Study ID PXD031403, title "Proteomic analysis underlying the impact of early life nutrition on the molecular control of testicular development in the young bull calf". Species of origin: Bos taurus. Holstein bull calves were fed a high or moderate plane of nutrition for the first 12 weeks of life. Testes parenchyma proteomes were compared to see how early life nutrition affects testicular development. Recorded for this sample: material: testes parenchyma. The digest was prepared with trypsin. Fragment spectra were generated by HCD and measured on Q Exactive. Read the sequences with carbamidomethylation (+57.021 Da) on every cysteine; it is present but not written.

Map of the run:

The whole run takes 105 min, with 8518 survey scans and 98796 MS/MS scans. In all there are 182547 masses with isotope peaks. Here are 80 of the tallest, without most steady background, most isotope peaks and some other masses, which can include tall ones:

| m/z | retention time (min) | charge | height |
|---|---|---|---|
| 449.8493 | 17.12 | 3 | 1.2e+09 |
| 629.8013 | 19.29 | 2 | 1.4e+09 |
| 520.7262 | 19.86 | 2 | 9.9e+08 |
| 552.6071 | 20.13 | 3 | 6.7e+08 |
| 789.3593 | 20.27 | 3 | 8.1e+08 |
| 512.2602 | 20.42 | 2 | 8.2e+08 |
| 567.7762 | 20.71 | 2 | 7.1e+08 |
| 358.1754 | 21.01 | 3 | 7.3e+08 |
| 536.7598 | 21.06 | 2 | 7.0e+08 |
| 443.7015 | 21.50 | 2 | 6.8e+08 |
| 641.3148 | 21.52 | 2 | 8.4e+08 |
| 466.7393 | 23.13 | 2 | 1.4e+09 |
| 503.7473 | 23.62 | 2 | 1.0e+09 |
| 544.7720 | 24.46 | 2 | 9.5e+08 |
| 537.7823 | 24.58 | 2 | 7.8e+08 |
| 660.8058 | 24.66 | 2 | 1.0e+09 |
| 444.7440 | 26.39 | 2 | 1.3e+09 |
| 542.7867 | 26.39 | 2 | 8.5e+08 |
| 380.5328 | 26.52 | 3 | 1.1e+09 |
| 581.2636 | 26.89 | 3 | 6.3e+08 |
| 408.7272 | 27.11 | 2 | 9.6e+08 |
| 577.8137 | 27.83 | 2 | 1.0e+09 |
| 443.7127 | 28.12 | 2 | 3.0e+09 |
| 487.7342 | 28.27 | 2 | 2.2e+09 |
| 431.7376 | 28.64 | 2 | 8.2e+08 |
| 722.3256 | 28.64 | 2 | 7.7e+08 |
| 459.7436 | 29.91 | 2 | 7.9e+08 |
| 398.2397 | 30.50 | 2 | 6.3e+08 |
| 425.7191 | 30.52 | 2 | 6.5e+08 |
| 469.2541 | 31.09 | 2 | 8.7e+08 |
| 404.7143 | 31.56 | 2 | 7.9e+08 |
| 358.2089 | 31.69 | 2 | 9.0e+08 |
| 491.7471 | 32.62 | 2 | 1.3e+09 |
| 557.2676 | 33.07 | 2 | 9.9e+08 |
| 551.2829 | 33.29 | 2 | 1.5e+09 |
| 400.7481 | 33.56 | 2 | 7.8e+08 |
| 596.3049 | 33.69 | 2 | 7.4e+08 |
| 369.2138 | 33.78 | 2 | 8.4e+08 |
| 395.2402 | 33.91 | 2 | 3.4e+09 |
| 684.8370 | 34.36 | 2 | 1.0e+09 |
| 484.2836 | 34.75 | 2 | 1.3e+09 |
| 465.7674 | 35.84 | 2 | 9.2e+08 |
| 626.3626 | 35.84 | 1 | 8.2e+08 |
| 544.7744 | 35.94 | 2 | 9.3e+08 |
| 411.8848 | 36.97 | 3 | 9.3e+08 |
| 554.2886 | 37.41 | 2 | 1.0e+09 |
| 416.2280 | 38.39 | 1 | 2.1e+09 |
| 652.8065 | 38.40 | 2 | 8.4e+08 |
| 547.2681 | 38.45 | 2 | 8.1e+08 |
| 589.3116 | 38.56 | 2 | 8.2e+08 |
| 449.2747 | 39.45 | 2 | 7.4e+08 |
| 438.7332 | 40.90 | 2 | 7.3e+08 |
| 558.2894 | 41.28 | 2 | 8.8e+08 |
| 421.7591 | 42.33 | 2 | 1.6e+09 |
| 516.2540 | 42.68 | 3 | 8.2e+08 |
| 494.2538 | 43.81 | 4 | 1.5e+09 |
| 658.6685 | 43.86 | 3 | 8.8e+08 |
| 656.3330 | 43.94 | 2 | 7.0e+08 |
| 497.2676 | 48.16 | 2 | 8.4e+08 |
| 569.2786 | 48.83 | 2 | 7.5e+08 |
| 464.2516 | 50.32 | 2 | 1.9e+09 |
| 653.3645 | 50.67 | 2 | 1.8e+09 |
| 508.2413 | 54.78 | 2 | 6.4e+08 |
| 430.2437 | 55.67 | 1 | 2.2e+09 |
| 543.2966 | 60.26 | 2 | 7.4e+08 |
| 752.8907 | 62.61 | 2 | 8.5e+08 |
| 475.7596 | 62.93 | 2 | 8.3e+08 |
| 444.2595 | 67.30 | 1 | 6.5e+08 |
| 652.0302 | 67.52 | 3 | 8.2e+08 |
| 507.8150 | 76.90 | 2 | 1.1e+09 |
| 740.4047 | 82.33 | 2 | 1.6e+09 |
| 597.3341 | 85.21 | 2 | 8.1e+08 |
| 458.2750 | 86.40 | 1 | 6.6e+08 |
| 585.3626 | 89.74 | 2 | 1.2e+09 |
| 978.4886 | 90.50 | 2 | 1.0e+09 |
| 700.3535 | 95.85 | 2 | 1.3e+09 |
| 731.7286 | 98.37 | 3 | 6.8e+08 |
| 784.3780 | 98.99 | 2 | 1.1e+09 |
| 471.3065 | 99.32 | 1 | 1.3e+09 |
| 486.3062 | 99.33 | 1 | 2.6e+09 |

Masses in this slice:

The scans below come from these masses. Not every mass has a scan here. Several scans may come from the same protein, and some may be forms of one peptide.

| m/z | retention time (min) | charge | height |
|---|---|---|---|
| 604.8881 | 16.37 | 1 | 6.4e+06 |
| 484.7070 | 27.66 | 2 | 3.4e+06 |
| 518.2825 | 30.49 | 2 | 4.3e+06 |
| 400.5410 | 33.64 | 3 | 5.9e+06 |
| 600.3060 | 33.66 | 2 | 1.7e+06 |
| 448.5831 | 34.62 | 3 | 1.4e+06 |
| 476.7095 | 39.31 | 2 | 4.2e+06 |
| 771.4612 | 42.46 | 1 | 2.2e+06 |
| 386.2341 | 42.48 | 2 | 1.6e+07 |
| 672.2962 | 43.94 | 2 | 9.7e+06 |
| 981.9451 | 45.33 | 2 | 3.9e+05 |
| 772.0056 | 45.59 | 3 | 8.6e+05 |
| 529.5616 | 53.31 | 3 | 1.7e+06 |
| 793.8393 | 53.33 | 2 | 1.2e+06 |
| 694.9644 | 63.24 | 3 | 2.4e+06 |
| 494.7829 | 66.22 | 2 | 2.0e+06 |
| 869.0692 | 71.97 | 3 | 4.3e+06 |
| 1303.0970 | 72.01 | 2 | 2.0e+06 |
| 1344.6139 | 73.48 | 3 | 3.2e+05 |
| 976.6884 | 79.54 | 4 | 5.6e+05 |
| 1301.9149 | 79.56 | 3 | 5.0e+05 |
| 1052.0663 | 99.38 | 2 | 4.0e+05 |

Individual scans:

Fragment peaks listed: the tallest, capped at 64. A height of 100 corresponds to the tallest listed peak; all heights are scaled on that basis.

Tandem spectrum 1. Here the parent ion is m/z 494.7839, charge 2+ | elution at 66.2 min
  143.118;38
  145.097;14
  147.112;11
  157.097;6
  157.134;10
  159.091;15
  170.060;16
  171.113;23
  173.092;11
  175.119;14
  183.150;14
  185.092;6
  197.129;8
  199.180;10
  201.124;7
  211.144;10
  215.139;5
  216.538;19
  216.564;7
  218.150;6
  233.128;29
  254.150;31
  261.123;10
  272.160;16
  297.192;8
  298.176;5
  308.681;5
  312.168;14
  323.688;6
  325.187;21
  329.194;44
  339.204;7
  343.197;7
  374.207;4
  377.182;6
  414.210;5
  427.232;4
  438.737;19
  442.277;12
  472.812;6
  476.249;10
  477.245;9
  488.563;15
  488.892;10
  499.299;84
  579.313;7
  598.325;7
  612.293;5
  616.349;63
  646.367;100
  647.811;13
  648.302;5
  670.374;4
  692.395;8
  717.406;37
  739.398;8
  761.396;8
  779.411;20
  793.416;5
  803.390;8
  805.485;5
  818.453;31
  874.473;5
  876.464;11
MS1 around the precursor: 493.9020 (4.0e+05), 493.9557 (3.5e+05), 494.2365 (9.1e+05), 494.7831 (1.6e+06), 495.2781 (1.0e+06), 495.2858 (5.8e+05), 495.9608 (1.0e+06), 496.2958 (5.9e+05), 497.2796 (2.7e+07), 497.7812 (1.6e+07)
Ion assignments: y1 at 175.119; y3 at 329.194; y4 at 442.277; y5 at 499.299; y6 at 646.367; y6^2 at 323.688; y7 at 717.406; y8 at 818.453; b2 at 171.113; b3 at 272.160; b4 at 343.197; y3-NH3 at 312.168; b3-H2O at 254.150; b4-H2O at 325.187; a2 at 143.118; int. TA-CO at 145.097; int. TA at 173.092; int. IP-CO at 183.150; int. IT-H2O at 197.129; int. IP at 211.144; int. IT at 215.139; int. TAFG at 377.182
Assignment: GITAFGIPGR - 0.99
From: GZMA protein (GZMA, A5PK33)

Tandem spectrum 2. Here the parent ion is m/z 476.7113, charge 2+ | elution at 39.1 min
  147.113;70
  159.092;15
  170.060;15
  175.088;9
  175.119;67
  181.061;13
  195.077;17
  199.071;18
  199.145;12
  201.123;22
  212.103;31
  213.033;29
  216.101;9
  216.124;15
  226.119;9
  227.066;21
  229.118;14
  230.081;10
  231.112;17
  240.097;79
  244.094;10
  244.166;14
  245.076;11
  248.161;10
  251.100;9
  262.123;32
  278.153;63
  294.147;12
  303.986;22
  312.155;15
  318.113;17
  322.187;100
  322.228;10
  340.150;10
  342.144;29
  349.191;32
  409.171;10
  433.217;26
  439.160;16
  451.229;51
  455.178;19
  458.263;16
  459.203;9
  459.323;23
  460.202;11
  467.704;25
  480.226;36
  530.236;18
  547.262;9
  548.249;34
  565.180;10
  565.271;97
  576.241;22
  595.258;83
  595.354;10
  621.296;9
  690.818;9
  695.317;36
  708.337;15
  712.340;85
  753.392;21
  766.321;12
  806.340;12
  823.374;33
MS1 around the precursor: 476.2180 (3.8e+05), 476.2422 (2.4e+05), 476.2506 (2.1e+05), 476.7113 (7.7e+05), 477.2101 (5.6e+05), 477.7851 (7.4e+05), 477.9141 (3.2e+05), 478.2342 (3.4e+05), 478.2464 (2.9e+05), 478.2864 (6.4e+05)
Ion assignments: y1 at 147.113; y2 at 278.153; y3 at 349.191; y4 at 480.226; y5 at 595.258; y6 at 708.337; y7 at 823.374; b2 at 245.076; y7-NH3 at 806.340; b2-H2O at 227.066; b3-H2O at 340.150; b4-H2O at 455.178; prec-H2O^2 at 467.704; int. DMA at 318.113
Assignment: EDIDMAMK - 0.99
From: Hydroxyacyl-coenzyme A dehydrogenase, mitochondrial (HADH, F1N338)

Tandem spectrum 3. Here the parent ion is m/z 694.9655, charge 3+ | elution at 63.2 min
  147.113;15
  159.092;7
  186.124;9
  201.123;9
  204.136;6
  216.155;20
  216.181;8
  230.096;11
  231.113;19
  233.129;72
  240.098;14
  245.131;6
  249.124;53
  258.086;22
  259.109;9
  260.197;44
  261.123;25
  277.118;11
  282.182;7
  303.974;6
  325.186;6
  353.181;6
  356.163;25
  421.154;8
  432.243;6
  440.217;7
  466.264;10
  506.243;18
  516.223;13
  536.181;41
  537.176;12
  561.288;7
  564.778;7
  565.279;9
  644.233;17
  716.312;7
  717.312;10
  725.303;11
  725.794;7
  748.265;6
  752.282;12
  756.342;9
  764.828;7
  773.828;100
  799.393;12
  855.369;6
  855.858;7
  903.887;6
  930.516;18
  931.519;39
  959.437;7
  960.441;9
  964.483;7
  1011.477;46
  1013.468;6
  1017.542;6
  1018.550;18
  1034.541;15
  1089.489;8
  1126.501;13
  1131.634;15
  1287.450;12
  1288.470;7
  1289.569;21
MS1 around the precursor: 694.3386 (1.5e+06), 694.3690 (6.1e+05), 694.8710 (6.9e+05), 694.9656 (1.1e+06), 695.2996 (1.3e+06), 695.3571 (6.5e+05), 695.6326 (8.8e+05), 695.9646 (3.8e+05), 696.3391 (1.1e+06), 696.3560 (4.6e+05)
Ion assignments: y1 at 147.113; y2 at 260.197; y4 at 432.243; y5 at 561.288; y7 at 799.393; y9 at 1011.477; y9^2 at 506.243; y10 at 1126.501; y11 at 1289.569; y12^2 at 725.303; y13^2 at 773.828; y14^2 at 855.369; y15^2 at 903.887; b2 at 277.118; y13-H2O^2 at 764.828; b2-H2O at 259.109; b3-H2O at 356.163; a2 at 249.124; int. PY-CO at 233.129; int. FP at 245.131; int. PY at 261.123; int. YPC at 421.154; int. PCYD at 536.181; int. PCYDPD at 748.265
Assignment: EFPYPCYDPDTHEGDLK - 0.99
From: GZMA protein (GZMA, A5PK33)

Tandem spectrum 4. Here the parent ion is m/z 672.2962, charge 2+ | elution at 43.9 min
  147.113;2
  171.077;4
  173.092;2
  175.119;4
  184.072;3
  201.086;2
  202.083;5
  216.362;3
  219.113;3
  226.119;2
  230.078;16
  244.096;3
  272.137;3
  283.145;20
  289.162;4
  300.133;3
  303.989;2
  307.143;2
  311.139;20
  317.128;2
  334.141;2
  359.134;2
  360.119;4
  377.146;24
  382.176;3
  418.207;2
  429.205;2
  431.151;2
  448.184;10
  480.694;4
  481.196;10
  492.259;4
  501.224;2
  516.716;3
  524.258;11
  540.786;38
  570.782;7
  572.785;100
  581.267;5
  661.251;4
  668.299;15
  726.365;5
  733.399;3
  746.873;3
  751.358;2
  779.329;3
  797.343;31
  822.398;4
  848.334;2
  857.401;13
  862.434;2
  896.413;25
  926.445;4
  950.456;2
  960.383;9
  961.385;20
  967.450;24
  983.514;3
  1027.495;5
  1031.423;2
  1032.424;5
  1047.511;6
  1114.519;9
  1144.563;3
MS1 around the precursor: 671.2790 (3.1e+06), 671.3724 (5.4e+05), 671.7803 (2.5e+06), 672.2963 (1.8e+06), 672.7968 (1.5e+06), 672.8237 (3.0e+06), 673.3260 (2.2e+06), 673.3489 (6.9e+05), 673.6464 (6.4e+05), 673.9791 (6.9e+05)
Ion assignments: y1 at 175.119; y2 at 289.162; y3 at 418.207; y4 at 581.267; y5 at 668.299; y6 at 797.343; y7 at 896.413; y8 at 967.450; y9 at 1114.519; b2 at 230.078; b3 at 377.146; b4 at 448.184; y2-NH3 at 272.137; y6-H2O at 779.329; b3-H2O at 359.134; b3-NH3 at 360.119; a2 at 202.083; int. DFA at 334.141
Assignment: NDFAVESYENR - 0.99
From: Niban apoptosis regulator 1 (NIBAN1, F1N2F1)
Likely interfering peptide: AEPPQAMNALM[+15.9949]R (2+), giving b2 at 201.086; y6 at 751.358; y7 at 822.398; y8 at 950.456; y9 at 1047.511; y10 at 1144.563

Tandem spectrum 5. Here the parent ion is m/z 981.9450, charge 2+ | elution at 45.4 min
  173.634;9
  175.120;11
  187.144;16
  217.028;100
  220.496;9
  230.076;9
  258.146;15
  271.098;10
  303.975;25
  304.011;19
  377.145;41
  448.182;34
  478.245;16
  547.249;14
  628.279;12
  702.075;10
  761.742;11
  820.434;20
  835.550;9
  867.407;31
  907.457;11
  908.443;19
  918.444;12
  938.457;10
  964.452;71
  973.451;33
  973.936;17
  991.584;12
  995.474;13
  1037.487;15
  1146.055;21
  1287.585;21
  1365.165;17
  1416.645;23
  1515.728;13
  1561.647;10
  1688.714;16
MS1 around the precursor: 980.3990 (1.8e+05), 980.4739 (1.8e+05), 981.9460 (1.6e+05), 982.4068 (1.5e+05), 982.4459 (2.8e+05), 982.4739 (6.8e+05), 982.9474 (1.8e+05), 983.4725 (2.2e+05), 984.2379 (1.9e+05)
Compared with scan 4, the neutral mass is about 619.30 Da heavier. The peaks in common include that scan's b2, b3 and b4. Shifted by that mass: that scan's y2 to 908.443 (y7 here), y3 to 1037.487 (y8 here), y5 to 1287.585 (y10 here), y6 to 1416.645 (y11 here).
Ion assignments: y7 at 908.443; y8 at 1037.487; y10 at 1287.585; y11 at 1416.645; y14^2 at 867.407; b2 at 230.076; b3 at 377.145; b4 at 448.182; b5 at 547.249; b14 at 1688.714; y2-NH3 at 258.146
Assignment: NDFAVESYENREAYQK - 0.99
From: Niban apoptosis regulator 1 (NIBAN1, F1N2F1)

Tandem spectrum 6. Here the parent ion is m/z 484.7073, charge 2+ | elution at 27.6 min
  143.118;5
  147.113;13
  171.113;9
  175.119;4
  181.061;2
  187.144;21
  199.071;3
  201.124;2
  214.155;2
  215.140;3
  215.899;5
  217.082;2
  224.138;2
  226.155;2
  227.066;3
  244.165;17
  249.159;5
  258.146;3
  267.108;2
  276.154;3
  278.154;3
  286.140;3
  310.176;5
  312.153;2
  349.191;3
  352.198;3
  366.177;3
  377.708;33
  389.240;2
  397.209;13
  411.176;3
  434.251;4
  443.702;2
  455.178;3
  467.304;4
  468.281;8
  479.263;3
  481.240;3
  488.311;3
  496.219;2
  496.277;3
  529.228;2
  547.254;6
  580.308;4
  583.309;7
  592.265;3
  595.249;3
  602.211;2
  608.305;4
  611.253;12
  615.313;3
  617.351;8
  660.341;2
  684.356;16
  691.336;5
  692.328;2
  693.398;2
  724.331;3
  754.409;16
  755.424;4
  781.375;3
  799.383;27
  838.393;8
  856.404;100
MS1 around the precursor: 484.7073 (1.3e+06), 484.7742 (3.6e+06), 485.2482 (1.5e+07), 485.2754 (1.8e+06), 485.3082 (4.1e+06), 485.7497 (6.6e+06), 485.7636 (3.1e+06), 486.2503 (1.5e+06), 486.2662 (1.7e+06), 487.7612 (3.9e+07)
Relative to scan 2, this peptide measures about 15.99 Da heavier. Recurring here: that scan's y1, y2 and y3. Moved by the same mass: scan 2's y4 to 496.219, y5 to 611.253, y6 to 724.331.
Ion assignments: y1 at 147.113; y2 at 278.154; y3 at 349.191; y4 at 496.219; y5 at 611.253; y6 at 724.331; y5-CH4SO at 547.254; y6-CH4SO at 660.341; y7-H2O^2 at 411.176; b2-H2O at 227.066; b4-H2O at 455.178; b5-H2O at 602.211; a2 at 217.082
Assignment: EDIDM[+15.9949]AMK - 0.90
From: Hydroxyacyl-coenzyme A dehydrogenase, mitochondrial (HADH, F1N338)
Likely interfering peptide: IGDTSVSYK (2+), giving b2 at 171.113; b3 at 286.140; y2 at 310.176; y3 at 397.209; y4 at 496.277; y5 at 583.309; y6 at 684.356; y7 at 799.383; y8 at 856.404

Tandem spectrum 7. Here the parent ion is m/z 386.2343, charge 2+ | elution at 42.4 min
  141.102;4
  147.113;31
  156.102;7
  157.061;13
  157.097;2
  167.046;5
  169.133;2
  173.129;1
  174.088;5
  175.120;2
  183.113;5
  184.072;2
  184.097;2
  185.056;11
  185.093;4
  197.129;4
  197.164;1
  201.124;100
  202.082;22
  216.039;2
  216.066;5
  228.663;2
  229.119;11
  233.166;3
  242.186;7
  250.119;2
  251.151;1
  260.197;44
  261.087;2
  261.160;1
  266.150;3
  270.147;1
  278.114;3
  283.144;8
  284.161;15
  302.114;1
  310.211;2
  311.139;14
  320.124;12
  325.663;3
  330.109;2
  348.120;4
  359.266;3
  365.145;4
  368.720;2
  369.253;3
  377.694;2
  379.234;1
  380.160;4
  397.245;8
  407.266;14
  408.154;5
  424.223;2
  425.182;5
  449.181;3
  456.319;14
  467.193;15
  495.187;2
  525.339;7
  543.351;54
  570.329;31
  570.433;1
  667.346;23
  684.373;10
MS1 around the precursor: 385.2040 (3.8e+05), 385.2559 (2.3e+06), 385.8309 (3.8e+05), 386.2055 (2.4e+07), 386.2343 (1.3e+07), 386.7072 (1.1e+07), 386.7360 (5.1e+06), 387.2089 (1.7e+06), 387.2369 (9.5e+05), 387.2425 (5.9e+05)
Ion assignments: y1 at 147.113; y2 at 260.197; y3 at 359.266; y4 at 456.319; y4^2 at 228.663; y5 at 543.351; b2 at 229.119; y2-H2O at 242.186; y5-H2O at 525.339; a2 at 201.124; int. SP-CO at 157.097; int. PV-CO at 169.133; int. SP at 185.093; int. PV at 197.129; int. SPV-H2O at 266.150; int. SPV at 284.161; int. PVL at 310.211; int. ISPV at 397.245
Assignment: DISPVLK - 0.95
From: Adenine phosphoribosyltransferase (APRT, Q56JW4)

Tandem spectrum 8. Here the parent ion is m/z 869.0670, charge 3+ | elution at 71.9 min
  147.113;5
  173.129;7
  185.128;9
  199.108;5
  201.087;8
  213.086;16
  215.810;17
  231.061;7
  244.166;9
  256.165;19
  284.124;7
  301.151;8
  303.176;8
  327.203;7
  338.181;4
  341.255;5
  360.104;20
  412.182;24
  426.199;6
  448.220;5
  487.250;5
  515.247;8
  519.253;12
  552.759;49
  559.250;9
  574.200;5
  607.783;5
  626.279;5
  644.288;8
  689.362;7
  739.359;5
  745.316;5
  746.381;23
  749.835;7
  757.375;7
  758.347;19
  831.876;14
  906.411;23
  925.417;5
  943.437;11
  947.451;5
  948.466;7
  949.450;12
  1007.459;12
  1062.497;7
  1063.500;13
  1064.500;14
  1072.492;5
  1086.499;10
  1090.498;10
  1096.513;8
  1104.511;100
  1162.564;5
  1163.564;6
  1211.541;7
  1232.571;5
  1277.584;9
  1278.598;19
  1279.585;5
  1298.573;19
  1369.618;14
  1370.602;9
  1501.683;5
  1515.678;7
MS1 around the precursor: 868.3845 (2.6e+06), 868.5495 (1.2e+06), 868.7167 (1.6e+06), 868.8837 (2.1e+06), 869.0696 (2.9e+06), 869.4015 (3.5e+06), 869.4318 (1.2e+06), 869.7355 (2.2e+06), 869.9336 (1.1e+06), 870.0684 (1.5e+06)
Ion assignments: y3 at 303.176; y5 at 519.253; y7 at 689.362; y8 at 746.381; y9 at 906.411; y10 at 1007.459; y11 at 1104.511; y11^2 at 552.759; y12 at 1232.571; y15 at 1515.678; y15^2 at 758.347; y16^2 at 831.876; b2 at 201.087; b6 at 515.247; b7 at 644.288; b8 at 757.375; b10 at 943.437; b11 at 1090.498; b15 at 1501.683; y11-H2O at 1086.499; y12-H2O^2 at 607.783; y15-NH3^2 at 749.835; b7-H2O at 626.279; b8-H2O at 739.359; b11-H2O at 1072.492; a6 at 487.250; int. PT at 199.108; int. PD at 213.086; int. PDA at 284.124; int. PDAQ at 412.182
Assignment: AEASGVELGEFPDAQPTCGGLSEGAR - 0.99
From: Niban apoptosis regulator 1 (NIBAN1, F1N2F1)
Likely interfering peptide: LAALASDFSEDTLQEK (2+), giving y1 at 147.113; b2 at 185.128; b3 at 256.165; y8 at 949.450; y9 at 1096.513; y10 at 1211.541; y11 at 1298.573; y12 at 1369.618

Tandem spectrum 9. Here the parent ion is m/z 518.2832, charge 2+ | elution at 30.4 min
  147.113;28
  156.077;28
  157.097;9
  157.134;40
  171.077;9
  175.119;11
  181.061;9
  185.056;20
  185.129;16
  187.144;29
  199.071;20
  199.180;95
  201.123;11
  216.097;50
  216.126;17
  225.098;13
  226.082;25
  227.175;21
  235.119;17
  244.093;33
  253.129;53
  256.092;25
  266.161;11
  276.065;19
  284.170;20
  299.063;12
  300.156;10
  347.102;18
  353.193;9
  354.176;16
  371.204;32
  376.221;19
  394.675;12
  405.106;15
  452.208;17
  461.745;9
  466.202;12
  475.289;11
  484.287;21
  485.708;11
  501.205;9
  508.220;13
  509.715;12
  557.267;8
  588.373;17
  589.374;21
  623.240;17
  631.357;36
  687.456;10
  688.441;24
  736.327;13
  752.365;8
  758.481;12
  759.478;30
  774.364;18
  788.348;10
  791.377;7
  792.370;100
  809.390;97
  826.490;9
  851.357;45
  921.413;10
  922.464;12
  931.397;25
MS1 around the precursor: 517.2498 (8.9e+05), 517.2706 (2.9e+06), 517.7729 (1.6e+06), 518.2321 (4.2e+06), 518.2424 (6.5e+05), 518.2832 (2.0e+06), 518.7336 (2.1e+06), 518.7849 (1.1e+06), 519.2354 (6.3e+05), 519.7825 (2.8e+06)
Ion assignments: y1 at 156.077; y2 at 253.129; y3 at 354.176; y7 at 752.365; y8 at 809.390; y9^2 at 461.745; b2 at 227.175; y2-H2O at 235.119; y8-H2O at 791.377; y8-NH3 at 792.370; a2 at 199.180
Assignment: IIGGNQVTPH - 0.99
From: GZMA protein (GZMA, A5PK33)

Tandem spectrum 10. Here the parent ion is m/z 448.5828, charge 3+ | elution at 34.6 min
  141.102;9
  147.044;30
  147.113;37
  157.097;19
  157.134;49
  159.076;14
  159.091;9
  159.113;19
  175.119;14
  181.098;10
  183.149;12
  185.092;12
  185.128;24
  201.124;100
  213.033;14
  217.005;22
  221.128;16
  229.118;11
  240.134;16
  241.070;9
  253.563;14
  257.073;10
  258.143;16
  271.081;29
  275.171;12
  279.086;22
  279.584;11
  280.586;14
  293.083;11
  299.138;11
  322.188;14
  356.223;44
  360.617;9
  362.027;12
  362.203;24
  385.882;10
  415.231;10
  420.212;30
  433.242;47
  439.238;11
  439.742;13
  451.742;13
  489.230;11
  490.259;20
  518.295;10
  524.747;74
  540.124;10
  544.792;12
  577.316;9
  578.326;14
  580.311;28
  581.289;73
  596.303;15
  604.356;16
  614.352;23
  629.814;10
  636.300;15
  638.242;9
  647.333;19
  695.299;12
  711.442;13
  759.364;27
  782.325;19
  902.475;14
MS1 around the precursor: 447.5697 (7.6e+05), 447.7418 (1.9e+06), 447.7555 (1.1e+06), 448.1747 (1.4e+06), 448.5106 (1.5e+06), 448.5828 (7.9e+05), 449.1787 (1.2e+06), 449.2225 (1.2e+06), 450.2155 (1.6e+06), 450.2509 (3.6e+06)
Ion assignments: y1 at 147.113; y2 at 275.171; y5 at 614.352; y7 at 902.475; y7^2 at 451.742; y9^2 at 544.792; y10^2 at 580.311; b2 at 185.128; y2-NH3 at 258.143; a2 at 157.134
Assignment: ALASVCKPELQK - 0.99
From: Niban apoptosis regulator 1 (NIBAN1, F1N2F1)

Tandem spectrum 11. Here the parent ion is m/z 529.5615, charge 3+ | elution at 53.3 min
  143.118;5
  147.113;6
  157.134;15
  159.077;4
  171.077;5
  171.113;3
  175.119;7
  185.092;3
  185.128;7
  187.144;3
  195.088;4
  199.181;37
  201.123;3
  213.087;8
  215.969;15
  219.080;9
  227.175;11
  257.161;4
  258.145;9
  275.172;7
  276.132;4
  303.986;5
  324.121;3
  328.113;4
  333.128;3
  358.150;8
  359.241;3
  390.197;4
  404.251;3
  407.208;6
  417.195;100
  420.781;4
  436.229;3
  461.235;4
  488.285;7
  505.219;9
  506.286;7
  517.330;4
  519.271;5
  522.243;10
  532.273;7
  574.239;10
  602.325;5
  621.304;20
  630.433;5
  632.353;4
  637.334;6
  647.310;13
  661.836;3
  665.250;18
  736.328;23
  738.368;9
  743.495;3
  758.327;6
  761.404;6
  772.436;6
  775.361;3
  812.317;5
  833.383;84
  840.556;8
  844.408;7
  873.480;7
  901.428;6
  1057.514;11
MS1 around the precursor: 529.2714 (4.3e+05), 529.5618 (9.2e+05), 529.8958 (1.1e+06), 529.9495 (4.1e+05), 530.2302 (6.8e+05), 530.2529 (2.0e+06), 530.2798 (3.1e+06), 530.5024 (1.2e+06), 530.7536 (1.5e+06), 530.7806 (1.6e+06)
Ion assignments: y1 at 147.113; y2 at 275.172; y3 at 390.197; y4 at 461.235; y5 at 532.273; y7 at 775.361; b2 at 195.088; b3 at 358.150; b4 at 505.219; b5 at 665.250; b5^2 at 333.128; b6 at 812.317; y2-H2O at 257.161; y2-NH3 at 258.145; y7-NH3 at 758.327; b5-H2O^2 at 324.121
Assignment: HGYFCFQDAADQK - 0.99
From: Niban apoptosis regulator 1 (NIBAN1, F1N2F1)

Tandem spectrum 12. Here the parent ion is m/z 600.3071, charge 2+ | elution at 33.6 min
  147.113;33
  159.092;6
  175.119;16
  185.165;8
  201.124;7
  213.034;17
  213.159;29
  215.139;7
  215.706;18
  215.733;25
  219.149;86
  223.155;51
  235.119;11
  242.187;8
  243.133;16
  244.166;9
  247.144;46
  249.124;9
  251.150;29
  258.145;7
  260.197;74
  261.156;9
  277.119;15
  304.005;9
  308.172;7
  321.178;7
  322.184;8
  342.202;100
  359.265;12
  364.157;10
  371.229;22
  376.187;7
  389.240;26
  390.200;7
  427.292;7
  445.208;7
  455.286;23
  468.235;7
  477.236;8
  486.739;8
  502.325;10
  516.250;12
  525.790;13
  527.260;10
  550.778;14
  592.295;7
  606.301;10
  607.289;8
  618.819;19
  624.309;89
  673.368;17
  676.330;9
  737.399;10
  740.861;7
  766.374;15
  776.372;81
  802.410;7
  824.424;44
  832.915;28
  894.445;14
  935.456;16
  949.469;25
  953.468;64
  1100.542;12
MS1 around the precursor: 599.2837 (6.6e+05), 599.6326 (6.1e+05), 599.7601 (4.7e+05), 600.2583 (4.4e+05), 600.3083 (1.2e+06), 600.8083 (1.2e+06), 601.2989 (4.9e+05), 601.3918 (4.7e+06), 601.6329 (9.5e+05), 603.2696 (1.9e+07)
Ion assignments: y1 at 147.113; y2 at 261.156; y3 at 390.200; y4 at 527.260; y5 at 624.309; y6 at 737.399; y7 at 824.424; y8 at 953.468; y8^2 at 477.236; y9 at 1100.542; y9^2 at 550.778; b2 at 247.144; b3 at 376.187; b6 at 673.368; y5-H2O at 606.301; y5-NH3 at 607.289; y8-H2O at 935.456; y8-H2O^2 at 468.235; b4-H2O at 445.208; a2 at 219.149
Assignment: VFESLPHENK - 0.99
From: Cystatin-B (CSTB, P25417) (or a close relative)

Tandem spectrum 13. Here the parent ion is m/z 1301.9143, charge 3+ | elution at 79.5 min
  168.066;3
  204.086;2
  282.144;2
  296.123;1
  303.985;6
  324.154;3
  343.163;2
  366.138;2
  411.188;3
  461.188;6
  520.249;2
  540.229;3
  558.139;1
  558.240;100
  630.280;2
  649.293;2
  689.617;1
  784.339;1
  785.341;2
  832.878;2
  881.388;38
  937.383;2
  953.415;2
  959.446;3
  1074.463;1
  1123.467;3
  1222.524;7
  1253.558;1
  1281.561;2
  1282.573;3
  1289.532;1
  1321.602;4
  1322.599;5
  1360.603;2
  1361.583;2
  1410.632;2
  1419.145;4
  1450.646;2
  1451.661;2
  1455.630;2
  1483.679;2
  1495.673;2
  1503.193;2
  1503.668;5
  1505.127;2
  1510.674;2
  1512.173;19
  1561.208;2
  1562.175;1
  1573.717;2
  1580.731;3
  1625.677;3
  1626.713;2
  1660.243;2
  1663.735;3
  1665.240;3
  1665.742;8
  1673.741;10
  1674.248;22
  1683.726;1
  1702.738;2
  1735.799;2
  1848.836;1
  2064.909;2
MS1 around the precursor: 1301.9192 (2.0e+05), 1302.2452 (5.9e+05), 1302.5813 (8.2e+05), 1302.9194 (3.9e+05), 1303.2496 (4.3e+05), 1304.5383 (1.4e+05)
Ion assignments: y4 at 461.188; y5 at 558.240; y7 at 784.339; y8 at 881.388; y11 at 1281.561; y13 at 1510.674; y14 at 1625.677; b5 at 520.249; b6 at 649.293; b8 at 937.383; b9 at 1123.467; b10 at 1222.524; b11 at 1321.602; b12 at 1450.646; b14 at 1663.735; b16 at 1848.836; b18 at 2064.909; b26^2 at 1512.173; b29^2 at 1673.741; y5-H2O at 540.229; y29-H2O^2 at 1683.726; b19-H2O^2 at 1074.463; b26-NH3^2 at 1503.668; b29-NH3^2 at 1665.240; int. PPS at 282.144; int. PPE at 324.154; int. VEN at 343.163; int. EPPS at 411.188; y11+i at 1282.573; b11+i at 1322.599; b12+i at 1451.661; b29-NH3^2+i at 1665.742; b29^2+i at 1674.248
Assignment: ADPVHECQWVVENVANTDTLDTQREDPPEPPSEE - 0.99
From: Niban apoptosis regulator 1 (NIBAN1, F1N2F1)

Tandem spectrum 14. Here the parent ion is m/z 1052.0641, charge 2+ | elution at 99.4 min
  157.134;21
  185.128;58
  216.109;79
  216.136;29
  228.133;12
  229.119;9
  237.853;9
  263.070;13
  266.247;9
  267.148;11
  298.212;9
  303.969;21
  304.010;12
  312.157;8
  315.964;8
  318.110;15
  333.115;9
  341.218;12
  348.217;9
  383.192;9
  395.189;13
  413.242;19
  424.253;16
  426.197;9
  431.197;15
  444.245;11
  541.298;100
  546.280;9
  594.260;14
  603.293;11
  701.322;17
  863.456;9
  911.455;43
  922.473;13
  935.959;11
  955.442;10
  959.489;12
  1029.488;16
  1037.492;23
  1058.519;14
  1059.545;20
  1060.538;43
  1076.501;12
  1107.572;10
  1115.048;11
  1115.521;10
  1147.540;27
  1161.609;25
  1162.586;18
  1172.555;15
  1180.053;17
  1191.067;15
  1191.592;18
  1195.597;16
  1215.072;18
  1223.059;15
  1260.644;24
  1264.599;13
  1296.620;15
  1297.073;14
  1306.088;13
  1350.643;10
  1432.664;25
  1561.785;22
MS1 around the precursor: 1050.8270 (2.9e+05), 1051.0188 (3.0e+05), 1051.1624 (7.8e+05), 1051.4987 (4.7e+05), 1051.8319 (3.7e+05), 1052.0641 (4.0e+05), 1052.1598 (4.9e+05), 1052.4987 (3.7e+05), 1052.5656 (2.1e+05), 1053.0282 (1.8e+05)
Ion assignments: y10 at 1060.538; y11 at 1161.609; y12 at 1260.644; y15 at 1561.785; b2 at 228.133; b3 at 341.218; b4-H2O at 424.253
Assignment: NLLTVTAEVTGESAVLEVEK picked at isotope +1 - 0.65
From: Niban apoptosis regulator 1 (NIBAN1, F1N2F1), if the peptide is right

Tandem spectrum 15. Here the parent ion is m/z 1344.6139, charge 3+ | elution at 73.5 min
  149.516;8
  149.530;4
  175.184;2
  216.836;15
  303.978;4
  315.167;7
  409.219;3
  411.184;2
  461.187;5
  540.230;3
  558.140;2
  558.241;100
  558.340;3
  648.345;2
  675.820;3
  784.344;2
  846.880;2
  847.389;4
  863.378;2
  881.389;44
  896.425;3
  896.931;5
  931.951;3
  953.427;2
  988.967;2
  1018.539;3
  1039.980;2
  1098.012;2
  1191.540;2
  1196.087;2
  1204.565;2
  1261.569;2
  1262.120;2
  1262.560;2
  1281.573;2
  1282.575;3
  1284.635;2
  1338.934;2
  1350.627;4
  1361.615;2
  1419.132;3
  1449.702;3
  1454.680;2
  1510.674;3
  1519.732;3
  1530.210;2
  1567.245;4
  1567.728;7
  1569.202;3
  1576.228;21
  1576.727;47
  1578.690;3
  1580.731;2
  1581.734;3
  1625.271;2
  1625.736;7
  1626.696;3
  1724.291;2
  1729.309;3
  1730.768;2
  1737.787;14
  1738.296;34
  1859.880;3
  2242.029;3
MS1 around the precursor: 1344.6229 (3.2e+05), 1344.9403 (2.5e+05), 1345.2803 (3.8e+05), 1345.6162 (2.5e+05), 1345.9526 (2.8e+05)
Against scan 13, the neutral mass is about 128.10 Da heavier. The peaks in common include scan 13's y4, y5, y7, y8, y11 and y13. Moved by the same mass, divided by the ion's charge: scan 13's b5 to 648.345 (b6 here), b10 to 1350.627 (b11 here), b11 to 1449.702 (b12 here), b26^2 to 1576.228 (b27^2 here), b29^2 to 1737.787 (b30^2 here).
Ion assignments: y4 at 461.187; y5 at 558.241; y7 at 784.344; y8 at 881.389; y11 at 1281.573; y13 at 1510.674; b3 at 315.167; b6 at 648.345; b11 at 1350.627; b11^2 at 675.820; b12 at 1449.702; b14^2 at 846.880; b15^2 at 896.425; b16^2 at 931.951; b17^2 at 988.967; b22^2 at 1261.569; b27^2 at 1576.228; b30^2 at 1737.787; y5-H2O at 540.230; y8-H2O at 863.378; b27-H2O^2 at 1567.245; b27-NH3^2 at 1567.728; b30-NH3^2 at 1729.309; prec-NH3^3 at 1338.934; b14^2+i at 847.389; b15^2+i at 896.931; y11+i at 1282.575; b27^2+i at 1576.727; b30^2+i at 1738.296
Assignment: KADPVHECQWVVENVANTDTLDTQREDPPEPPSEE - 0.90
From: Niban apoptosis regulator 1 (NIBAN1, F1N2F1)

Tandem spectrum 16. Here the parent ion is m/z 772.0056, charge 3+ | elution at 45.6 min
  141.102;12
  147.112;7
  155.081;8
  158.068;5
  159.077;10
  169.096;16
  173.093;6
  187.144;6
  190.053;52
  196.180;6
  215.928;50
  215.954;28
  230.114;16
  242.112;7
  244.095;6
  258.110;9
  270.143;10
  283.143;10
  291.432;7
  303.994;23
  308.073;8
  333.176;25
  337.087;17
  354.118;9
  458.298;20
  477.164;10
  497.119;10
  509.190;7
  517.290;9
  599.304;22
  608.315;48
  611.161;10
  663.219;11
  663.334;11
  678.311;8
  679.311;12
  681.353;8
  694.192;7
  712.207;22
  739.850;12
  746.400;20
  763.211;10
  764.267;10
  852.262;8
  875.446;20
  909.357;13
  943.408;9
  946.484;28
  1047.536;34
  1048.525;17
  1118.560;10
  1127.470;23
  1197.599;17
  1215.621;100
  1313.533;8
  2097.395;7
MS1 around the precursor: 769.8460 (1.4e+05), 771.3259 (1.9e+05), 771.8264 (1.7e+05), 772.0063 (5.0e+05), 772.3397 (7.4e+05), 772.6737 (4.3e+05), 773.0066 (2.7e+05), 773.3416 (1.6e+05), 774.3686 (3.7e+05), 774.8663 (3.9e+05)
Ion assignments: y1 at 147.112; y3 at 333.176; y5 at 517.290; y7 at 746.400; y8 at 875.446; y9 at 946.484; y10 at 1047.536; y11 at 1118.560; y12 at 1215.621; y12^2 at 608.315; b1 at 190.053; b2 at 337.087; b3 at 497.119; b5 at 611.161; b6 at 712.207; y12-H2O at 1197.599; y12-H2O^2 at 599.304; y13-H2O^2 at 663.334; b6-H2O at 694.192; b8-H2O at 852.262; int. PA-CO at 141.102; int. AT-H2O at 155.081; int. GT at 159.077; int. PA at 169.096; int. AT at 173.093; int. TQ at 230.114; int. PAT at 270.143; int. M[+15.9949]C at 308.073
Assignment: [+42.0106]-M[+15.9949]M[+15.9949]CGGTSATQPATAETQAIADK - 0.99
From: Cystatin-B (CSTB, P25417)

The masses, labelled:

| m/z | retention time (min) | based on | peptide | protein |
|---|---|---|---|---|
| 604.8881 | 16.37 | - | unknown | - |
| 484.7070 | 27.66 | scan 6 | EDIDM[+15.9949]AMK | HADH |
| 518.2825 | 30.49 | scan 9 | IIGGNQVTPH | GZMA |
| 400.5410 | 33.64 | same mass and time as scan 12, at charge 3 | VFESLPHENK | CSTB (or a close relative) |
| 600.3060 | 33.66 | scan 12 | VFESLPHENK | CSTB (or a close relative) |
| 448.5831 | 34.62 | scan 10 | ALASVCKPELQK | NIBAN1 |
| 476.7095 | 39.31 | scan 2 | EDIDMAMK | HADH |
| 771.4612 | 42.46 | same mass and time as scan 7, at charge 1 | DISPVLK | APRT |
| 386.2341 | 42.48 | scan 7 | DISPVLK | APRT |
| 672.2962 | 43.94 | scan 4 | NDFAVESYENR | NIBAN1 |
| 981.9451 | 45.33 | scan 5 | NDFAVESYENREAYQK | NIBAN1 |
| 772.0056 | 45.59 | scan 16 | [+42.0106]-M[+15.9949]M[+15.9949]CGGTSATQPATAETQAIADK | CSTB |
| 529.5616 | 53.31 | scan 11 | HGYFCFQDAADQK | NIBAN1 |
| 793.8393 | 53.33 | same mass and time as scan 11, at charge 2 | HGYFCFQDAADQK | NIBAN1 |
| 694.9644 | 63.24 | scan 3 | EFPYPCYDPDTHEGDLK | GZMA |
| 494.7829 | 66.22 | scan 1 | GITAFGIPGR | GZMA |
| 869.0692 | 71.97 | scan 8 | AEASGVELGEFPDAQPTCGGLSEGAR | NIBAN1 |
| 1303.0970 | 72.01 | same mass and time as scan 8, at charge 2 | AEASGVELGEFPDAQPTCGGLSEGAR | NIBAN1 |
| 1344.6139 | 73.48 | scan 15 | KADPVHECQWVVENVANTDTLDTQREDPPEPPSEE | NIBAN1 |
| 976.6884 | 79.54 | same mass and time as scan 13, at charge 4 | ADPVHECQWVVENVANTDTLDTQREDPPEPPSEE | NIBAN1 |
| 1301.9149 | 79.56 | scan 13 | ADPVHECQWVVENVANTDTLDTQREDPPEPPSEE | NIBAN1 |
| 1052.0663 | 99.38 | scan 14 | NLLTVTAEVTGESAVLEVEK picked at isotope +1 (uncertain) | NIBAN1, if the peptide is right |

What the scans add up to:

- Scans 1, 3 and 9: 3 peptides of GZMA protein (GZMA, A5PK33). These scans cover residues 28-37, 97-113 and 221-230 of its 259 residues.
- Scans 4, 5, 8, 10, 11, 13 and 15: 7 peptides of Niban apoptosis regulator 1 (NIBAN1, F1N2F1). These scans cover residues 200-215, 278-290, 616-627, 891-916 and 1004-1038 of its 1038 residues. Scan 14 may belong here too.
- Scans 12 and 16: 2 peptides of Cystatin-B (CSTB, P25417). These scans cover residues 1-22 and 69-78 of its 98 residues. 1 of the peptides could also come from a close relative.